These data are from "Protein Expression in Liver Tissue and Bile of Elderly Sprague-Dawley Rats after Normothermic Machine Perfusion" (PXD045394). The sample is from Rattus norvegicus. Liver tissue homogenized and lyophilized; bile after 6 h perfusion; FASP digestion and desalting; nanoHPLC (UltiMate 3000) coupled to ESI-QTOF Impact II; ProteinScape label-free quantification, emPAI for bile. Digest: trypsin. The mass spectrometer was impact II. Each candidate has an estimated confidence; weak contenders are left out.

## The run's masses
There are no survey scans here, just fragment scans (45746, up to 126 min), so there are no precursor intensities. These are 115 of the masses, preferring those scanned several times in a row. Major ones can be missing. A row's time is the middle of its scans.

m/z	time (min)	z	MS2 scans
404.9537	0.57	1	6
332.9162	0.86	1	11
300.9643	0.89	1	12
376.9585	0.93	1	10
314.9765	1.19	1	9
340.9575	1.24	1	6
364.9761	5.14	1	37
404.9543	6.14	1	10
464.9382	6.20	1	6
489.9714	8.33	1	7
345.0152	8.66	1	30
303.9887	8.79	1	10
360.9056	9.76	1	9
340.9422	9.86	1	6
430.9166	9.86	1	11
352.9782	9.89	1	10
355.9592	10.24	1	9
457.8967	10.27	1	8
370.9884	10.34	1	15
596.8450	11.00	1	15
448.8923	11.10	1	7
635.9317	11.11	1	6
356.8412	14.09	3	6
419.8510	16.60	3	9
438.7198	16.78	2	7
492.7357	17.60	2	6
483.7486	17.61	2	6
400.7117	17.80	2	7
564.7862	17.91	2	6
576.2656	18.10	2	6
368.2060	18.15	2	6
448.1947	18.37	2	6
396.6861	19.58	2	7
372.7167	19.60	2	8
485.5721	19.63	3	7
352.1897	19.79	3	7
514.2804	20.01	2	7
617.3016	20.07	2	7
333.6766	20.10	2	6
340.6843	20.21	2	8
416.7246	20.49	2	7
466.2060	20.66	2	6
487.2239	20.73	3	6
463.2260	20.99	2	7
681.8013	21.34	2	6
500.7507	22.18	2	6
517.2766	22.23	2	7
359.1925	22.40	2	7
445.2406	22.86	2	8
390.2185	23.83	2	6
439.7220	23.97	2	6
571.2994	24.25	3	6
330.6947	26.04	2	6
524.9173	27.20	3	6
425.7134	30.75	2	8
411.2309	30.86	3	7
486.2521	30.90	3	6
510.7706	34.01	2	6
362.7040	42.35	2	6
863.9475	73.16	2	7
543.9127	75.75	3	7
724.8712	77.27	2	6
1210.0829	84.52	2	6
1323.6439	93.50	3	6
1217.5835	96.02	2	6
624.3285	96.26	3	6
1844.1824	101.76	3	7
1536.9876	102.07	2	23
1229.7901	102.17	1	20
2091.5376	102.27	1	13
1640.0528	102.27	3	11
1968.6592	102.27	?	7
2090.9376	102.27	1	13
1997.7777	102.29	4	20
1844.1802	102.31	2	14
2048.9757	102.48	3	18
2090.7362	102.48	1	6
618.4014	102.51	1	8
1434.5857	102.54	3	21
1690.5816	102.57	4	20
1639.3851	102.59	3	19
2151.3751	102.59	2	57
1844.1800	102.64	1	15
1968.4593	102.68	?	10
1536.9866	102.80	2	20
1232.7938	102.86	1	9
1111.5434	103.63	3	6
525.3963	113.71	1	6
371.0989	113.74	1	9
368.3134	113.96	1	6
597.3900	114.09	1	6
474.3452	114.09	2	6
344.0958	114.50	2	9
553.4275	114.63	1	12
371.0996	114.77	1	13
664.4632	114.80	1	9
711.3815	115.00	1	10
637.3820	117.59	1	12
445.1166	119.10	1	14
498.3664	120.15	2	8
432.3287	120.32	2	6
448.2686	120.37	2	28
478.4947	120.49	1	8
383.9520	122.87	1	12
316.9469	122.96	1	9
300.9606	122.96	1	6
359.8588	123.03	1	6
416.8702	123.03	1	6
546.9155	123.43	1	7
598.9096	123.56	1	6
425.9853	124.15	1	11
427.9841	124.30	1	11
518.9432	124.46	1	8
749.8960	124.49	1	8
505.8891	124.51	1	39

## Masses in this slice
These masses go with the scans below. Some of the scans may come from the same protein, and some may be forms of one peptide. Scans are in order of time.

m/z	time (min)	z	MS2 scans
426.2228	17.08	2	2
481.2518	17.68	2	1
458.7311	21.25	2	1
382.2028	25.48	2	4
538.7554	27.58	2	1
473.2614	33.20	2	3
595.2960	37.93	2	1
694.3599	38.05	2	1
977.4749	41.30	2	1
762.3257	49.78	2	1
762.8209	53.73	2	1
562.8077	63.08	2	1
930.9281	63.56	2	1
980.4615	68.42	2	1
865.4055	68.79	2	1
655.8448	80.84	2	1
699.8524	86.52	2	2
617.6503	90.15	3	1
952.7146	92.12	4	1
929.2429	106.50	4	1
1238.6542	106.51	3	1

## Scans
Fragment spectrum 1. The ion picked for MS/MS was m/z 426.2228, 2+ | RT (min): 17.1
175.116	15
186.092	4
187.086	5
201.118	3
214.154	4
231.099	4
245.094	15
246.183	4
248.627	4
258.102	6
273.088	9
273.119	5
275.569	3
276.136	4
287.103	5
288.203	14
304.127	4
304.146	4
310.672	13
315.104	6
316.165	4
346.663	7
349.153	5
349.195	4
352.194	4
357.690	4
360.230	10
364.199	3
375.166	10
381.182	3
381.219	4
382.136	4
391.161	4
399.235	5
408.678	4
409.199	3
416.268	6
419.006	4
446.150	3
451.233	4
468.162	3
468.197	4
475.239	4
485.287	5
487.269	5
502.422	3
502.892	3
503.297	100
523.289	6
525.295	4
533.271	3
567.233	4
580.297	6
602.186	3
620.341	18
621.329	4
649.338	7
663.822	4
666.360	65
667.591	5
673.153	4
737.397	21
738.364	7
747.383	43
Sequence: NAYSQIR - 99%
Protein: Alpha-aminoadipic semialdehyde dehydrogenase (Aldh7a1, Q64057)
Ion assignments: 175.116 = y1, 288.203 = y2, 349.153 = b3, 399.235 = y3-NH3, 416.268 = y3, 485.287 = y4-H2O, 503.297 = y4, 649.338 = y5-NH3, 666.360 = y5, 737.397 = y6

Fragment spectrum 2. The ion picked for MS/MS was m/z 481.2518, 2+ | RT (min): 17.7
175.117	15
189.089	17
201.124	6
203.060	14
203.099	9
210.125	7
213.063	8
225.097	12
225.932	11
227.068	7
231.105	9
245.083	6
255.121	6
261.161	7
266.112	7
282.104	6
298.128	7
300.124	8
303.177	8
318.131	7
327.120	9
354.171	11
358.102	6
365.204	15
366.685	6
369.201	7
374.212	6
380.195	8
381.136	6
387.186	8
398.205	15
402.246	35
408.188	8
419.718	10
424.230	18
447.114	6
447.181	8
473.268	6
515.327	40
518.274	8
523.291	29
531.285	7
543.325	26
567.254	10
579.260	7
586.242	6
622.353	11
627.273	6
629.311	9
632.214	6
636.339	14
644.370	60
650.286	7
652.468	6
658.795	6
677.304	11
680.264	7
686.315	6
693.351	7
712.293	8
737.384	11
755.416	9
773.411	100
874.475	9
Sequence: STEEIVQR - 99%
Protein: 26S proteasome regulatory subunit 6A (Psmc3, Q63569)
Ion assignments: 175.117 = y1, 189.089 = b2, 300.124 = b3-H2O, 303.177 = y2, 318.131 = b3, 402.246 = y3, 447.181 = b4, 515.327 = y4, 644.370 = y5, 755.416 = y6-H2O, 773.411 = y6, 874.475 = y7

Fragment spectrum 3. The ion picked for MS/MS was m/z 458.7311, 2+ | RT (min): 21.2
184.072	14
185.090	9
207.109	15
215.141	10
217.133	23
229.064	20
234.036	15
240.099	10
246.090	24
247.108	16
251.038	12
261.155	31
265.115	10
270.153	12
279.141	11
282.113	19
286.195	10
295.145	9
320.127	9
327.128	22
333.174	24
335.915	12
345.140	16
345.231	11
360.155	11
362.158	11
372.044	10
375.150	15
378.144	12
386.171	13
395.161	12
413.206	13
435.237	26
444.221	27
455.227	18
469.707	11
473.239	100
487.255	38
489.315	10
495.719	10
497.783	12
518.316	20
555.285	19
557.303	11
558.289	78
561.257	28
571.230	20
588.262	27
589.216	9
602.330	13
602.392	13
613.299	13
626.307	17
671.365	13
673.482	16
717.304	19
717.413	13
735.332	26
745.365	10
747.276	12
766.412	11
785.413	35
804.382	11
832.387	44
Sequence: MNLPQGEK - 98%
Protein: Glutamine synthetase (Glul, P09606)
Ion assignments: 229.064 = b2-NH3, 246.090 = b2, 333.174 = y3, 558.289 = y5, 671.365 = y6, 785.413 = y7

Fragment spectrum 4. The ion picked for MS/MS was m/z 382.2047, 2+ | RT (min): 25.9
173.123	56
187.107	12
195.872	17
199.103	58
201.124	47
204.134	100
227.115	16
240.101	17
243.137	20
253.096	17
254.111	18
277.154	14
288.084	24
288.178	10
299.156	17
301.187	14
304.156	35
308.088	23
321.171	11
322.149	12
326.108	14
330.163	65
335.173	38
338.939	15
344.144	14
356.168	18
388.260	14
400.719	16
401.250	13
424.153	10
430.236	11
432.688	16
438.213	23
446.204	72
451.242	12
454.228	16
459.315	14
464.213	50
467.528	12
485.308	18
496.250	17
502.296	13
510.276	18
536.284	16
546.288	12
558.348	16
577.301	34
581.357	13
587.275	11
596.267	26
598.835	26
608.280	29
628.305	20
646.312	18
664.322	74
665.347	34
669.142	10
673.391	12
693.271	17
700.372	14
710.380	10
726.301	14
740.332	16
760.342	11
Sequence: VSLEMGK - 99%
Protein: Alpha-aminoadipic semialdehyde dehydrogenase (Aldh7a1, Q64057)
Ion assignments: 187.107 = b2, 204.134 = y2, 330.163 = internal SLE, 335.173 = y3, 446.204 = y4-H2O, 464.213 = y4, 577.301 = y5, 646.312 = y6-H2O, 664.322 = y6

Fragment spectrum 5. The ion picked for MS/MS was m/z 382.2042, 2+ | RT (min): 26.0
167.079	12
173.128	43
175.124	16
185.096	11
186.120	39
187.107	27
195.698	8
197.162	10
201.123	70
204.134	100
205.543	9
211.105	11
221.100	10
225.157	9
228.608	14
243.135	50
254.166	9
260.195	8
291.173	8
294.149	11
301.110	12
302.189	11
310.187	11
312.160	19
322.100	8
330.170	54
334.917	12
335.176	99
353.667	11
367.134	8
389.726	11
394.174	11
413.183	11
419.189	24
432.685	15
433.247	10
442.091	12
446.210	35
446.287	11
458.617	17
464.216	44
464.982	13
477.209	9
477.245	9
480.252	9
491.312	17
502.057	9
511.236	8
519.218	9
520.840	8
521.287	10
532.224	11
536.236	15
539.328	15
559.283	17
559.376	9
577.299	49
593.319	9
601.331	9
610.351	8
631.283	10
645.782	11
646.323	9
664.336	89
The same precursor as scan 4 and at about the same time. Shared peaks include that scan's b2, y2, y3, y4, y5 and y6.
Sequence: VSLEMGK - 99%
Protein: Alpha-aminoadipic semialdehyde dehydrogenase (Aldh7a1, Q64057)
Ion assignments: 187.107 = b2, 204.134 = y2, 335.176 = y3, 446.210 = y4-H2O, 464.216 = y4, 577.299 = y5, 646.323 = y6-H2O, 664.336 = y6

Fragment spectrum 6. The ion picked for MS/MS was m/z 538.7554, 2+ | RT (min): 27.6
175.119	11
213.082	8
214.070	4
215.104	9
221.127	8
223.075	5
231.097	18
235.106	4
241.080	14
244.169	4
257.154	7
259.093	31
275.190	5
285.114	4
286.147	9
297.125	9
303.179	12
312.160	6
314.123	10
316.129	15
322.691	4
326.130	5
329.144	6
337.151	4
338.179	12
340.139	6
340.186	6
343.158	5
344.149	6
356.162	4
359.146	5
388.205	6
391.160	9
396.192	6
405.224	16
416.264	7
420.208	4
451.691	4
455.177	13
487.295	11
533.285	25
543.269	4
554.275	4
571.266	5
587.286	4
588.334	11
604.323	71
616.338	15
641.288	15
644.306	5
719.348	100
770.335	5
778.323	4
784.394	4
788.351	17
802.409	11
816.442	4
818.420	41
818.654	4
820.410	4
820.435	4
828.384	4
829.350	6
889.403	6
Sequence: EEVDAQMVR - 99%
Protein: Cytochrome b-c1 complex subunit 1, mitochondrial (Uqcrc1, Q68FY0)
Ion assignments: 175.119 = y1, 215.104 = internal VD, 231.097 = a2, 241.080 = b2-H2O, 259.093 = b2, 388.205 = y3-NH3, 405.224 = y3, 455.177 = b4-H2O, 533.285 = y4, 604.323 = y5, 719.348 = y6, 818.420 = y7

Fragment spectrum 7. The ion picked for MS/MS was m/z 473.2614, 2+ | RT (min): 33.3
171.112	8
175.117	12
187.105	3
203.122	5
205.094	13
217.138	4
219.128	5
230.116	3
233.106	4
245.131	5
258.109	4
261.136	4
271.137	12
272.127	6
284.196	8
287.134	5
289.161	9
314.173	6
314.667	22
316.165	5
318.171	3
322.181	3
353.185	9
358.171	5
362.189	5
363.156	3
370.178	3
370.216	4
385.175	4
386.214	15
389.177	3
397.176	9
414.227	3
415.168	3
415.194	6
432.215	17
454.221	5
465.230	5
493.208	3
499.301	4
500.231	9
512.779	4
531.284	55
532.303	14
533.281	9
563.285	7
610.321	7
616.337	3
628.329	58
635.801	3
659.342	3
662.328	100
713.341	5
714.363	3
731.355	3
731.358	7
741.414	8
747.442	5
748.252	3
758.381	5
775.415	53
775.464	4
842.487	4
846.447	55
Sequence: VALMVQER - 99%
Protein: Alpha-aminoadipic semialdehyde dehydrogenase (Aldh7a1, Q64057)
Ion assignments: 171.112 = b2, 175.117 = y1, 217.138 = internal LM-CO, 245.131 = internal LM, 258.109 = internal QE, 284.196 = b3, 287.134 = y2-NH3, 316.165 = internal ALM, 415.194 = y3-NH3, 432.215 = y3, 531.284 = y4, 662.328 = y5, 758.381 = y6-NH3, 775.415 = y6, 846.447 = y7

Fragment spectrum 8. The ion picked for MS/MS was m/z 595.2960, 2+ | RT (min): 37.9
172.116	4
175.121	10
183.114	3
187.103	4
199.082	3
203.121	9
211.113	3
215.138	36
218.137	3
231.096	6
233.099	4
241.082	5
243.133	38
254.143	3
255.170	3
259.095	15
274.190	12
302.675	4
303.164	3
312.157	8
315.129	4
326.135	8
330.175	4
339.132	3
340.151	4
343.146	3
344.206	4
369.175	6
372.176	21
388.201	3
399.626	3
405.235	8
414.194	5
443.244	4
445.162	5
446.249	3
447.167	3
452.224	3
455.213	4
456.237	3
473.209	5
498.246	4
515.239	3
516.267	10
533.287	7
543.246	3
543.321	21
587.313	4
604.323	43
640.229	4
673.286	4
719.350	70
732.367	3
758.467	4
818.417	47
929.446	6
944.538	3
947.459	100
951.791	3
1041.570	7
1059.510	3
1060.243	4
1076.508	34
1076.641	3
Compared with scan 6, the neutral mass is about 113.08 Da heavier. Recurring here: that scan's y1, y3, y4, y5, y6 and y7. Shifted by that mass: that scan's b2 to 372.176 (b3 here).
Sequence: IEEVDAQMVR - 99%
Protein: Cytochrome b-c1 complex subunit 1, mitochondrial (Uqcrc1, Q68FY0)
Ion assignments: 175.121 = y1, 215.138 = a2, 243.133 = b2, 274.190 = y2, 315.129 = internal DAQ, 372.176 = b3, 388.201 = y3-NH3, 405.235 = y3, 516.267 = y4-NH3, 533.287 = y4, 604.323 = y5, 719.350 = y6, 818.417 = y7, 929.446 = y8-H2O, 947.459 = y8, 1076.508 = y9

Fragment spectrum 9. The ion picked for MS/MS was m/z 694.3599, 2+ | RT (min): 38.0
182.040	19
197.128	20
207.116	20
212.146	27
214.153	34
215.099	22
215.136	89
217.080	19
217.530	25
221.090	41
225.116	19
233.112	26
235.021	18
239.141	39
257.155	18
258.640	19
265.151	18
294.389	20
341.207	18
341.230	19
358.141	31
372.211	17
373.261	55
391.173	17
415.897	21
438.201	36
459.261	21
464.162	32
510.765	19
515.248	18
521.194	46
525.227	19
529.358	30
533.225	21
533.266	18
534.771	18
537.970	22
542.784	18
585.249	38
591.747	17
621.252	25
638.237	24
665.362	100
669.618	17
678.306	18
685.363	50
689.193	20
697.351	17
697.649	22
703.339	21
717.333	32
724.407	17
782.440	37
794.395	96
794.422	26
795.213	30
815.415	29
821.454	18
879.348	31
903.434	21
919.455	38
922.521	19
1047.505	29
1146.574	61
Sequence: QLVQTTANELDR - 45%
Protein: Signal transducer and activator of transcription (Stat2, Q5XI26), if the peptide is right
Ion assignments: 214.153 = a2, 515.248 = y4-NH3, 685.363 = p-H2O^2, 724.407 = b7-H2O, 919.455 = y8, 1047.505 = y9, 1146.574 = y10

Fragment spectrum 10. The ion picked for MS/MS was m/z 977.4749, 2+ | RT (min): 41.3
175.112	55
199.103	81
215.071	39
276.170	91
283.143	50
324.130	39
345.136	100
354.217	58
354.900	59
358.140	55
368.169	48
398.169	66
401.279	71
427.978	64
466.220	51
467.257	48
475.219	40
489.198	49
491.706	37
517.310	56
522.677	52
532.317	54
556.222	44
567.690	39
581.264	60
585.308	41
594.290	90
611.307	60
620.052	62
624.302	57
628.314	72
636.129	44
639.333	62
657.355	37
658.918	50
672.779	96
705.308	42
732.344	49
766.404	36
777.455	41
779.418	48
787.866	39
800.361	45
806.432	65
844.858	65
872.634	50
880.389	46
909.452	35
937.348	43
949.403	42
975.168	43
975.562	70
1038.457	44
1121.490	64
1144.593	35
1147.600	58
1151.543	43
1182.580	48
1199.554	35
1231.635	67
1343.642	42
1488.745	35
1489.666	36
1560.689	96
Sequence: PAPEAAGESQQQLEIETR - 45%
Protein: Signal transducer and activator of transcription (Stat2, Q5XI26), if the peptide is right
Ion assignments: 276.170 = y2, 466.220 = b5, 594.290 = b7, 705.308 = b8-H2O, 1144.593 = y9, 1231.635 = y10, 1343.642 = y11-NH3, 1488.745 = y13

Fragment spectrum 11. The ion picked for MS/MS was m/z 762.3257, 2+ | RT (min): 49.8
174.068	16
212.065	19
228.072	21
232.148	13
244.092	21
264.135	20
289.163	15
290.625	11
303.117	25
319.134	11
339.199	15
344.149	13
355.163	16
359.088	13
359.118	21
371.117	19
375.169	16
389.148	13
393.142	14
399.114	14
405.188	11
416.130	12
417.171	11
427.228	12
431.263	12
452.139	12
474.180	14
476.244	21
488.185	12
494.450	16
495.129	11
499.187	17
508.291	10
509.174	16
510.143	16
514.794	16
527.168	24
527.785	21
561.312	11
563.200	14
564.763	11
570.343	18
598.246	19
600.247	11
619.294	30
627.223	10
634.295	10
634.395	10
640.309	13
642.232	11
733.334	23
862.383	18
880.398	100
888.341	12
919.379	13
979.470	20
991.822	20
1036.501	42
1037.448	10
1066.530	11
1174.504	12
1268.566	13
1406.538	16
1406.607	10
Sequence: EDNEGVFNGSWGGR - 99%
Protein: Alpha-aminoadipic semialdehyde dehydrogenase (Aldh7a1, Q64057)
Ion assignments: 289.163 = y3, 359.118 = b3, 527.168 = b5-H2O, 619.294 = y6, 627.223 = b6-NH3, 733.334 = y7, 862.383 = y8-H2O, 880.398 = y8, 888.341 = b8-NH3, 979.470 = y9, 1036.501 = y10

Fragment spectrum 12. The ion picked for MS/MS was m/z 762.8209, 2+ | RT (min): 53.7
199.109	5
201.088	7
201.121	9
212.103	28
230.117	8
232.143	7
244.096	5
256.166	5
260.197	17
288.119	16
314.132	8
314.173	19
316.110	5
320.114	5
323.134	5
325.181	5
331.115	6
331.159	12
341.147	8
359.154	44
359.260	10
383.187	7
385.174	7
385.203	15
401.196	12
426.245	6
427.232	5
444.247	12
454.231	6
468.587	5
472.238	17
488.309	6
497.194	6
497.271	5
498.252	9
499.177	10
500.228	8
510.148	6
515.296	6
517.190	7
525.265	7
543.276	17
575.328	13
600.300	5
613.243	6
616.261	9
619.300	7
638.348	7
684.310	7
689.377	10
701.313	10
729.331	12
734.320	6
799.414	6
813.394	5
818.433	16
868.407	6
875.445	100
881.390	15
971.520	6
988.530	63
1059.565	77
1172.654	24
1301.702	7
Sequence: EDNEGVFN(deam)GSWGGR - 50%
Protein: Alpha-aminoadipic semialdehyde dehydrogenase (Aldh7a1, Q64057), if the peptide is right
Ion assignments: 232.143 = y2, 359.154 = y7-NH3^2, 619.300 = y6, 734.320 = y7, 881.390 = y8

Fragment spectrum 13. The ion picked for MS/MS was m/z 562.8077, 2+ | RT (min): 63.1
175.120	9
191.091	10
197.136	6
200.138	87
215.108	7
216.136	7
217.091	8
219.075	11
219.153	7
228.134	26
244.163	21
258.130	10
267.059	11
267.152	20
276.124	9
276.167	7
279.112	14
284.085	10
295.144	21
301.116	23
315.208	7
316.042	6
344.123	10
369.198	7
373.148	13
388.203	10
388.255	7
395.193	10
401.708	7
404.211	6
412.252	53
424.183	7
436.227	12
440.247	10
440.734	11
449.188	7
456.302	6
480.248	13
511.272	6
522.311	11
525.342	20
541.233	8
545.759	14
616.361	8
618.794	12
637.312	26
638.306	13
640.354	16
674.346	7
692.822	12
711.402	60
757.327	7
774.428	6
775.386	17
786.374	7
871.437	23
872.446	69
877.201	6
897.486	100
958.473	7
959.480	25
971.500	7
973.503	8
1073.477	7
Sequence: NIWADIPAPK - 99%
Protein: Alpha-aminoadipic semialdehyde dehydrogenase (Aldh7a1, Q64057)
Ion assignments: 200.138 = a2, 228.134 = b2, 244.163 = y2, 315.208 = y3, 373.148 = internal WAD, 412.252 = y4, 440.247 = y8-H2O^2, 440.734 = y8-NH3^2, 525.342 = y5, 640.354 = y6, 711.402 = y7, 897.486 = y8

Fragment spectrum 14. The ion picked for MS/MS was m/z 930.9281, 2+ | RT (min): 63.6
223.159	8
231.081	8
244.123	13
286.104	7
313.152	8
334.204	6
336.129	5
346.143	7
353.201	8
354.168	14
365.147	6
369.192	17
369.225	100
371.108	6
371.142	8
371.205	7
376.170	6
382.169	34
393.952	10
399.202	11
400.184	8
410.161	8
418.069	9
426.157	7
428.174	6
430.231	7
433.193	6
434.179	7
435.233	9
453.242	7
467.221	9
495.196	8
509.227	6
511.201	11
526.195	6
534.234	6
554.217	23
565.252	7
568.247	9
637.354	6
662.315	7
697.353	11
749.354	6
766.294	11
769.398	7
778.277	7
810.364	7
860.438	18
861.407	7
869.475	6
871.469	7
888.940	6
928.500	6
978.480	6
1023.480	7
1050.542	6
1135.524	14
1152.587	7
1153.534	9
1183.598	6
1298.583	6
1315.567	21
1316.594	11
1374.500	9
Sequence: LGNNFYEYYVNDPPR - 80%
Protein: GTP cyclohydrolase 1 feedback regulatory protein (Gchfr, P70552), if the peptide is right
Ion assignments: 369.225 = y3, 371.205 = a4, 382.169 = b4-NH3, 399.202 = b4, 467.221 = y4-NH3, 568.247 = y9-NH3^2, 697.353 = y6, 860.438 = y7, 1023.480 = y8, 1135.524 = y9-NH3, 1298.583 = y10-NH3

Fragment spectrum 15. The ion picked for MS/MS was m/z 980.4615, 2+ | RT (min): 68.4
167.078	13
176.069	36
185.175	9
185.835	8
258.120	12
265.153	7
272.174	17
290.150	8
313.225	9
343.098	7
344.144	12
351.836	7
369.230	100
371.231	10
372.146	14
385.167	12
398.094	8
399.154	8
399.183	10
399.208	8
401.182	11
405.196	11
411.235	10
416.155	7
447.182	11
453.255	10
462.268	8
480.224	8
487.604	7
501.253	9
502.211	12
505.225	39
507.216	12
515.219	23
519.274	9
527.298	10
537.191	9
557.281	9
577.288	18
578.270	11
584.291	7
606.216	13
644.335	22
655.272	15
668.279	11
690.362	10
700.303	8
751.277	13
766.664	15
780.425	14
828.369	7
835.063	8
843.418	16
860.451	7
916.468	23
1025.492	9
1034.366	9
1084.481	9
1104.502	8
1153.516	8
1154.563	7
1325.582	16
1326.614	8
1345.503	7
Sequence: VLGNNFYEYYVNDPPR - 60%
Protein: GTP cyclohydrolase 1 feedback regulatory protein (Gchfr, P70552), if the peptide is right
Ion assignments: 272.174 = y2, 369.230 = y3

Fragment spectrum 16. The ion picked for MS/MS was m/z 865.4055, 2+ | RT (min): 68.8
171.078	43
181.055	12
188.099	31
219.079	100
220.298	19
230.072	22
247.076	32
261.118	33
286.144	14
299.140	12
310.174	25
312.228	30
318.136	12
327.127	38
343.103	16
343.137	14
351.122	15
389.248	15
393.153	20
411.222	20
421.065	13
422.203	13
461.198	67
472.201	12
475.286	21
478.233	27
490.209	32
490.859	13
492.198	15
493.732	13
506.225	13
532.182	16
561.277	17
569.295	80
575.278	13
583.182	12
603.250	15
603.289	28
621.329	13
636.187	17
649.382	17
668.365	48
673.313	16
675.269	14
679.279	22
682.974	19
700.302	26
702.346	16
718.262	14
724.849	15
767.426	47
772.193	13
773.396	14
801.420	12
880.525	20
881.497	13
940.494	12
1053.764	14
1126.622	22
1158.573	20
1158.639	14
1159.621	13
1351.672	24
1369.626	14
Sequence: DMNPDNYLVVSATYK - 99%
Protein: Similar to growth arrest-specific protein 2-mouse (Predicted), isoform CRA_b (Gas2, A6JBH5)
Ion assignments: 219.079 = a2, 247.076 = b2, 310.174 = y2, 312.228 = internal LVV, 343.103 = b3-H2O, 411.222 = y3, 506.225 = internal DNYL, 569.295 = y5, 668.365 = y6, 702.346 = internal PDNYLV, 767.426 = y7, 880.525 = y8, 1351.672 = y12-H2O

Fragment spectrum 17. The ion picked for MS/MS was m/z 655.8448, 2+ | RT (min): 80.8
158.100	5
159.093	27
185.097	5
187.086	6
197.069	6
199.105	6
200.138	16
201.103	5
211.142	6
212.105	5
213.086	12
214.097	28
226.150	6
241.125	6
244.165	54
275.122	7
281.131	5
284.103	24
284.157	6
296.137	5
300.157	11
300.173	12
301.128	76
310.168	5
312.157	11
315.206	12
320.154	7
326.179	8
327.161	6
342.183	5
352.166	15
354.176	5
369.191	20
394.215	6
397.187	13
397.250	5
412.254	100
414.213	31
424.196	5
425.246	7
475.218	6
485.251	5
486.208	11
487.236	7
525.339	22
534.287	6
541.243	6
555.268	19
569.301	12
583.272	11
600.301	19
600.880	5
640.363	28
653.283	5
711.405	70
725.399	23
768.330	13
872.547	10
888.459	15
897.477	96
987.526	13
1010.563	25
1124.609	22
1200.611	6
Relative to scan 13, this peptide measures about 186.07 Da heavier. Shared peaks include that scan's y2, y3, y4, y5, y6, y7 and y8. Shifted by that mass: scan 13's b2 to 414.213 (b3 here).
Sequence: WNIWADIPAPK - 99%
Protein: Alpha-aminoadipic semialdehyde dehydrogenase (Aldh7a1, Q64057)
Ion assignments: 159.093 = imm(W), 211.142 = internal IP, 244.165 = y2, 284.103 = b2-NH3, 300.157 = internal ADI, 300.173 = internal IW, 301.128 = b2, 315.206 = y3, 397.187 = b3-NH3, 412.254 = y4, 414.213 = b3, 485.251 = internal NIWA, 525.339 = y5, 583.272 = b4-NH3, 600.301 = b4, 640.363 = y6, 711.405 = y7, 897.477 = y8, 1010.563 = y9, 1124.609 = y10

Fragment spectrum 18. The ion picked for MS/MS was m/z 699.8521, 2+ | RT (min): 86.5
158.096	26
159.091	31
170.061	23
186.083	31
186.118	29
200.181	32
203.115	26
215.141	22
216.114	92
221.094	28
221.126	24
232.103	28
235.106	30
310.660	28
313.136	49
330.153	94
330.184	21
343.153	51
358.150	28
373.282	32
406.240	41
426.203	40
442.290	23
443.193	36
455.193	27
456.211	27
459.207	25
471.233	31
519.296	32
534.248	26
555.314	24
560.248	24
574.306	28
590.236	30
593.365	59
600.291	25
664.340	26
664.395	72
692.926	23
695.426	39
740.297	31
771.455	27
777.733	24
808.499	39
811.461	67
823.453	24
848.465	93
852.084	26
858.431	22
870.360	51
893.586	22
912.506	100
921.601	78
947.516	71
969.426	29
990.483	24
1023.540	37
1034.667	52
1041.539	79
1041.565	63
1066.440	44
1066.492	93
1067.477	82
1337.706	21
Sequence: GGGWETFAGYLLK - 99%
Protein: Similar to growth arrest-specific protein 2-mouse (Predicted), isoform CRA_b (Gas2, A6JBH5)
Ion assignments: 159.091 = imm(W), 330.153 = a4, 358.150 = b4, 373.282 = y3, 406.240 = y7^2, 593.365 = y5, 664.395 = y6, 811.461 = y7, 912.506 = y8, 1023.540 = y9-H2O, 1041.565 = y9

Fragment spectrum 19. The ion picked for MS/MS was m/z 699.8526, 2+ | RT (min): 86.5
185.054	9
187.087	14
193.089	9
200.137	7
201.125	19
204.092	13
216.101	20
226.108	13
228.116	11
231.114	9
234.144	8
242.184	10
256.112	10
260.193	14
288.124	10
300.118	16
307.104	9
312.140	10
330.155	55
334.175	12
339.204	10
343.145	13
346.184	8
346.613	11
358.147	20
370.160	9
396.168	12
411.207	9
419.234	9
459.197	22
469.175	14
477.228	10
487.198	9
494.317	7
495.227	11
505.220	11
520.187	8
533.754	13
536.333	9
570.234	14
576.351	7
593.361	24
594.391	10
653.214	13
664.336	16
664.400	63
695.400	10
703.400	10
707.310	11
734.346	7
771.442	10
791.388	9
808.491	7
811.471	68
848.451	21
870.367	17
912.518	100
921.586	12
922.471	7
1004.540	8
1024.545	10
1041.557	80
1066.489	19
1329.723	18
The same precursor as scan 18 and at about the same time. Shared peaks include that scan's b4, y5, y6, y7, y8 and y9.
Sequence: GGGWETFAGYLLK - 99%
Protein: Similar to growth arrest-specific protein 2-mouse (Predicted), isoform CRA_b (Gas2, A6JBH5)
Ion assignments: 242.184 = y2-H2O, 260.193 = y2, 330.155 = a4, 334.175 = internal GYL, 358.147 = b4, 459.197 = a5, 469.175 = b5-H2O, 487.198 = b5, 570.234 = b6-H2O, 593.361 = y5, 664.400 = y6, 811.471 = y7, 912.518 = y8, 1024.545 = y9-NH3, 1041.557 = y9

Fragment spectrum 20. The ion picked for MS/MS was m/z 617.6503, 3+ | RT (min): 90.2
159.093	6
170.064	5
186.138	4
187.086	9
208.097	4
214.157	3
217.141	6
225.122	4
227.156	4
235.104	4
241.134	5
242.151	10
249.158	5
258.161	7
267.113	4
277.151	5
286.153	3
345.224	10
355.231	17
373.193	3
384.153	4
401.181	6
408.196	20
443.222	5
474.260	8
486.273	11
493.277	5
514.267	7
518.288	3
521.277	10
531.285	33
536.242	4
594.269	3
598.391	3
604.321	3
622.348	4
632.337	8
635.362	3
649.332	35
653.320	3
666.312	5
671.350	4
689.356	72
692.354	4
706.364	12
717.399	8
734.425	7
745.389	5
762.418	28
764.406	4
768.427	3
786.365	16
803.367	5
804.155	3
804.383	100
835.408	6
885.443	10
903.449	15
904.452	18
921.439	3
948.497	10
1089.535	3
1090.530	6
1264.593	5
Sequence: IQLMYIWVDGTGEGLR - 99%
Protein: Glutamine synthetase (Glul, P09606)
Ion assignments: 159.093 = imm(W), 214.157 = a2, 225.122 = b2-NH3, 242.151 = b2, 258.161 = internal WV-CO, 286.153 = internal WV, 345.224 = y3, 355.231 = b3, 401.181 = internal WVD, 408.196 = internal LMY, 443.222 = y9-H2O^2, 474.260 = y4, 486.273 = b4, 514.267 = y5-NH3, 521.277 = internal LMYI, 531.285 = y5, 594.269 = internal MYIW, 632.337 = y6, 649.332 = b5, 671.350 = y7-H2O, 689.356 = y7, 734.425 = a6, 745.389 = b6-NH3, 762.418 = b6, 786.365 = y8-H2O, 804.383 = y8, 885.443 = y9-H2O, 903.449 = y9, 948.497 = b7, 1089.535 = y10

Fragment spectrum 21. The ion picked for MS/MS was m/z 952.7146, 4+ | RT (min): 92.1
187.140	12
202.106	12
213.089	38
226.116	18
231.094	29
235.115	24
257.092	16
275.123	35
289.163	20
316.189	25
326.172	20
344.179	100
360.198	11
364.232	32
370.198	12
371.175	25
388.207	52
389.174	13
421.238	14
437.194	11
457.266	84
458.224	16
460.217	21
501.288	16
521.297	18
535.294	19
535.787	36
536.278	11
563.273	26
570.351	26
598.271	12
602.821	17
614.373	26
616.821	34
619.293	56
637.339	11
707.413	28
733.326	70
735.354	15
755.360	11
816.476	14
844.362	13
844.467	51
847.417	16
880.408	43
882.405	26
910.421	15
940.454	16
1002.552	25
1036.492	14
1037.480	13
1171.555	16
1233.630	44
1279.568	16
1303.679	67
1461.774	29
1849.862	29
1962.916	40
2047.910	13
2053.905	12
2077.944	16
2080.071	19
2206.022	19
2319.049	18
Compared with scan 11, the neutral mass is about 2284.19 Da heavier. The peaks in common include that scan's y3, y6, y7, y8 and y10.
Sequence: (ac)-STLLIHHPQYAWLQDLGLREDNEGVFNGSWGGR - 99%
Protein: Alpha-aminoadipic semialdehyde dehydrogenase (Aldh7a1, Q64057)
Ion assignments: 213.089 = b2-H2O, 231.094 = b2, 275.123 = internal HH, 289.163 = y3, 316.189 = a3, 326.172 = b3-H2O, 344.179 = b3, 364.232 = internal LIH, 388.207 = internal IHH, 457.266 = b4, 458.224 = y4-NH3, 460.217 = internal PQYA, 501.288 = internal LIHH, 535.294 = b9^2, 570.351 = b5, 616.821 = b10^2, 619.293 = y6, 707.413 = b6, 733.326 = y7, 816.476 = a7, 844.467 = b7, 880.408 = y8, 1036.492 = y10, 1279.568 = y12, 1303.679 = b11, 1849.862 = y17, 1962.916 = y18, 2077.944 = y19, 2206.022 = y20

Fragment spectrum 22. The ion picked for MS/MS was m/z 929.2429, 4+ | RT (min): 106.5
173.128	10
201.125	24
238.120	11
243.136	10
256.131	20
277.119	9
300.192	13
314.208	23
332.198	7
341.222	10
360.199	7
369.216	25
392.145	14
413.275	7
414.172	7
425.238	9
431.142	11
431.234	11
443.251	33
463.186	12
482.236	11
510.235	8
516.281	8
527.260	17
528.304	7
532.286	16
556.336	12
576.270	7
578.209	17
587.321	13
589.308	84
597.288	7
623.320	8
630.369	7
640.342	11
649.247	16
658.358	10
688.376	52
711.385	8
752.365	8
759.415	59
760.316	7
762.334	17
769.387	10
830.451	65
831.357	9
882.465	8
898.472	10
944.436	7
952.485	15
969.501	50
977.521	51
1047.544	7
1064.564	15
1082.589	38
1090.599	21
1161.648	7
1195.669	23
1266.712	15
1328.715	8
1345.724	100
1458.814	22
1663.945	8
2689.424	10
Sequence: SLLELGGNNAIIAFEDADLSLVLPSALFAAVGTAGQR - 99%
Protein: Alpha-aminoadipic semialdehyde dehydrogenase (Aldh7a1, Q64057)
Ion assignments: 173.128 = a2, 201.125 = b2, 238.120 = internal PSA-H2O, 243.136 = internal LE, 256.131 = internal PSA, 277.119 = internal FE, 300.192 = internal SLV, 314.208 = b3, 332.198 = internal IAF, 360.199 = y3, 369.216 = internal LPSA, 392.145 = internal FED, 413.275 = internal LSLV, 425.238 = b4-H2O, 431.142 = internal EDAD, 431.234 = y4, 443.251 = b4, 463.186 = internal AFED, 516.281 = internal PSALF, 532.286 = y5, 556.336 = b5, 587.321 = internal PSALFA, 589.308 = y6, 688.376 = y7, 759.415 = y8, 830.451 = y9, 898.472 = b9, 952.485 = b10-NH3, 969.501 = b10, 977.521 = y10, 1082.589 = b11, 1090.599 = y11, 1161.648 = y12, 1195.669 = b12, 1266.712 = b13, 1328.715 = y14-NH3, 1345.724 = y14, 1458.814 = y15

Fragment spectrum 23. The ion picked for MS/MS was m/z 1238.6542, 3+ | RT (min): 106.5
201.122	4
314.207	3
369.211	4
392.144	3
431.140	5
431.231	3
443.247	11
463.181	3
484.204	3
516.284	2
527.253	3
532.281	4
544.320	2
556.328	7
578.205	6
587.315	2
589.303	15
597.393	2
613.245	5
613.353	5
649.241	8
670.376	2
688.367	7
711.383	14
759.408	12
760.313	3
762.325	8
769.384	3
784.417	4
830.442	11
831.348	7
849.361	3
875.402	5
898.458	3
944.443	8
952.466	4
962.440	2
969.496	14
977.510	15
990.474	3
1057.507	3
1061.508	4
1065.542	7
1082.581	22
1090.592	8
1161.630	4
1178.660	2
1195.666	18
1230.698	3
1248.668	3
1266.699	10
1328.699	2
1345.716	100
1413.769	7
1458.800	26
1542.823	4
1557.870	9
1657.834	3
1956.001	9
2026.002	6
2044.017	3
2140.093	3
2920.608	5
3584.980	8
Same neutral mass as scan 22, in a different charge state and at about the same time. Recurring here: that scan's y7, y8, y9, y10, y11, y12, y14 and y15.
Sequence: SLLELGGNNAIIAFEDADLSLVLPSALFAAVGTAGQR - 99%
Protein: Alpha-aminoadipic semialdehyde dehydrogenase (Aldh7a1, Q64057)
Ion assignments: 201.122 = b2, 314.207 = b3, 369.211 = internal LPSA, 392.144 = internal FED, 431.140 = internal EDAD, 431.231 = y4, 443.247 = b4, 463.181 = internal AFED, 532.281 = y5, 556.328 = b5, 587.315 = internal PSALFA, 589.303 = y6, 613.353 = b6, 670.376 = b7, 688.367 = y7, 759.408 = y8, 784.417 = b8, 830.442 = y9, 898.458 = b9, 952.466 = b10-NH3, 969.496 = b10, 977.510 = y10, 1082.581 = b11, 1090.592 = y11, 1161.630 = y12, 1195.666 = b12, 1248.668 = y13, 1266.699 = b13, 1328.699 = y14-NH3, 1345.716 = y14, 1413.769 = b14, 1458.800 = y15, 1542.823 = b15, 1557.870 = y16, 1657.834 = b16, 2026.002 = b20-H2O, 2044.017 = b20

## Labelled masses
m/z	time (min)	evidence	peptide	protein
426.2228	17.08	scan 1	NAYSQIR	Aldh7a1
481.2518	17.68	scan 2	STEEIVQR	Psmc3
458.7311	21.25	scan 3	MNLPQGEK	Glul
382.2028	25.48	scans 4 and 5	VSLEMGK	Aldh7a1
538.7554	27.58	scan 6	EEVDAQMVR	Uqcrc1
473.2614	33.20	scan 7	VALMVQER	Aldh7a1
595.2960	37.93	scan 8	IEEVDAQMVR	Uqcrc1
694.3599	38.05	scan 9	QLVQTTANELDR (only a guess)	Stat2, if the peptide is right
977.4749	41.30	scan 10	PAPEAAGESQQQLEIETR (only a guess)	Stat2, if the peptide is right
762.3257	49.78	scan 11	EDNEGVFNGSWGGR	Aldh7a1
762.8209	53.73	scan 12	EDNEGVFN(deam)GSWGGR (only a guess)	Aldh7a1, if the peptide is right
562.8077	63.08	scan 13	NIWADIPAPK	Aldh7a1
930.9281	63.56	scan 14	LGNNFYEYYVNDPPR (uncertain)	Gchfr, if the peptide is right
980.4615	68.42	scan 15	VLGNNFYEYYVNDPPR (uncertain)	Gchfr, if the peptide is right
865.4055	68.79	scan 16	DMNPDNYLVVSATYK	Gas2
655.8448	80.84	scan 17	WNIWADIPAPK	Aldh7a1
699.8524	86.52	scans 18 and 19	GGGWETFAGYLLK	Gas2
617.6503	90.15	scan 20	IQLMYIWVDGTGEGLR	Glul
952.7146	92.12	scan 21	(ac)-STLLIHHPQYAWLQDLGLREDNEGVFNGSWGGR	Aldh7a1
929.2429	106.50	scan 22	SLLELGGNNAIIAFEDADLSLVLPSALFAAVGTAGQR	Aldh7a1
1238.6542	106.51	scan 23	SLLELGGNNAIIAFEDADLSLVLPSALFAAVGTAGQR	Aldh7a1

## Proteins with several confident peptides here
- Scans 1, 4, 5, 7, 11, 13, 17, 21, 22 and 23: 8 peptides of Alpha-aminoadipic semialdehyde dehydrogenase (Aldh7a1, Q64057). These scans cover residues 30-62, 99-109, 132-138, 282-289, 293-329 and 352-358 of its 539 residues. Scan 12 may belong here too.
- Scans 3 and 20: 2 peptides of Glutamine synthetase (Glul, P09606). These scans cover residues 18-41 of its 373 residues.
- Scans 6 and 8: 2 peptides of Cytochrome b-c1 complex subunit 1, mitochondrial (Uqcrc1, Q68FY0). These scans cover residues 433-442 of its 480 residues.
- Scans 16, 18 and 19: 2 peptides of Similar to growth arrest-specific protein 2-mouse (Predicted), isoform CRA_b (Gas2, A6JBH5). These scans cover residues 254-266 and 294-308 of its 314 residues.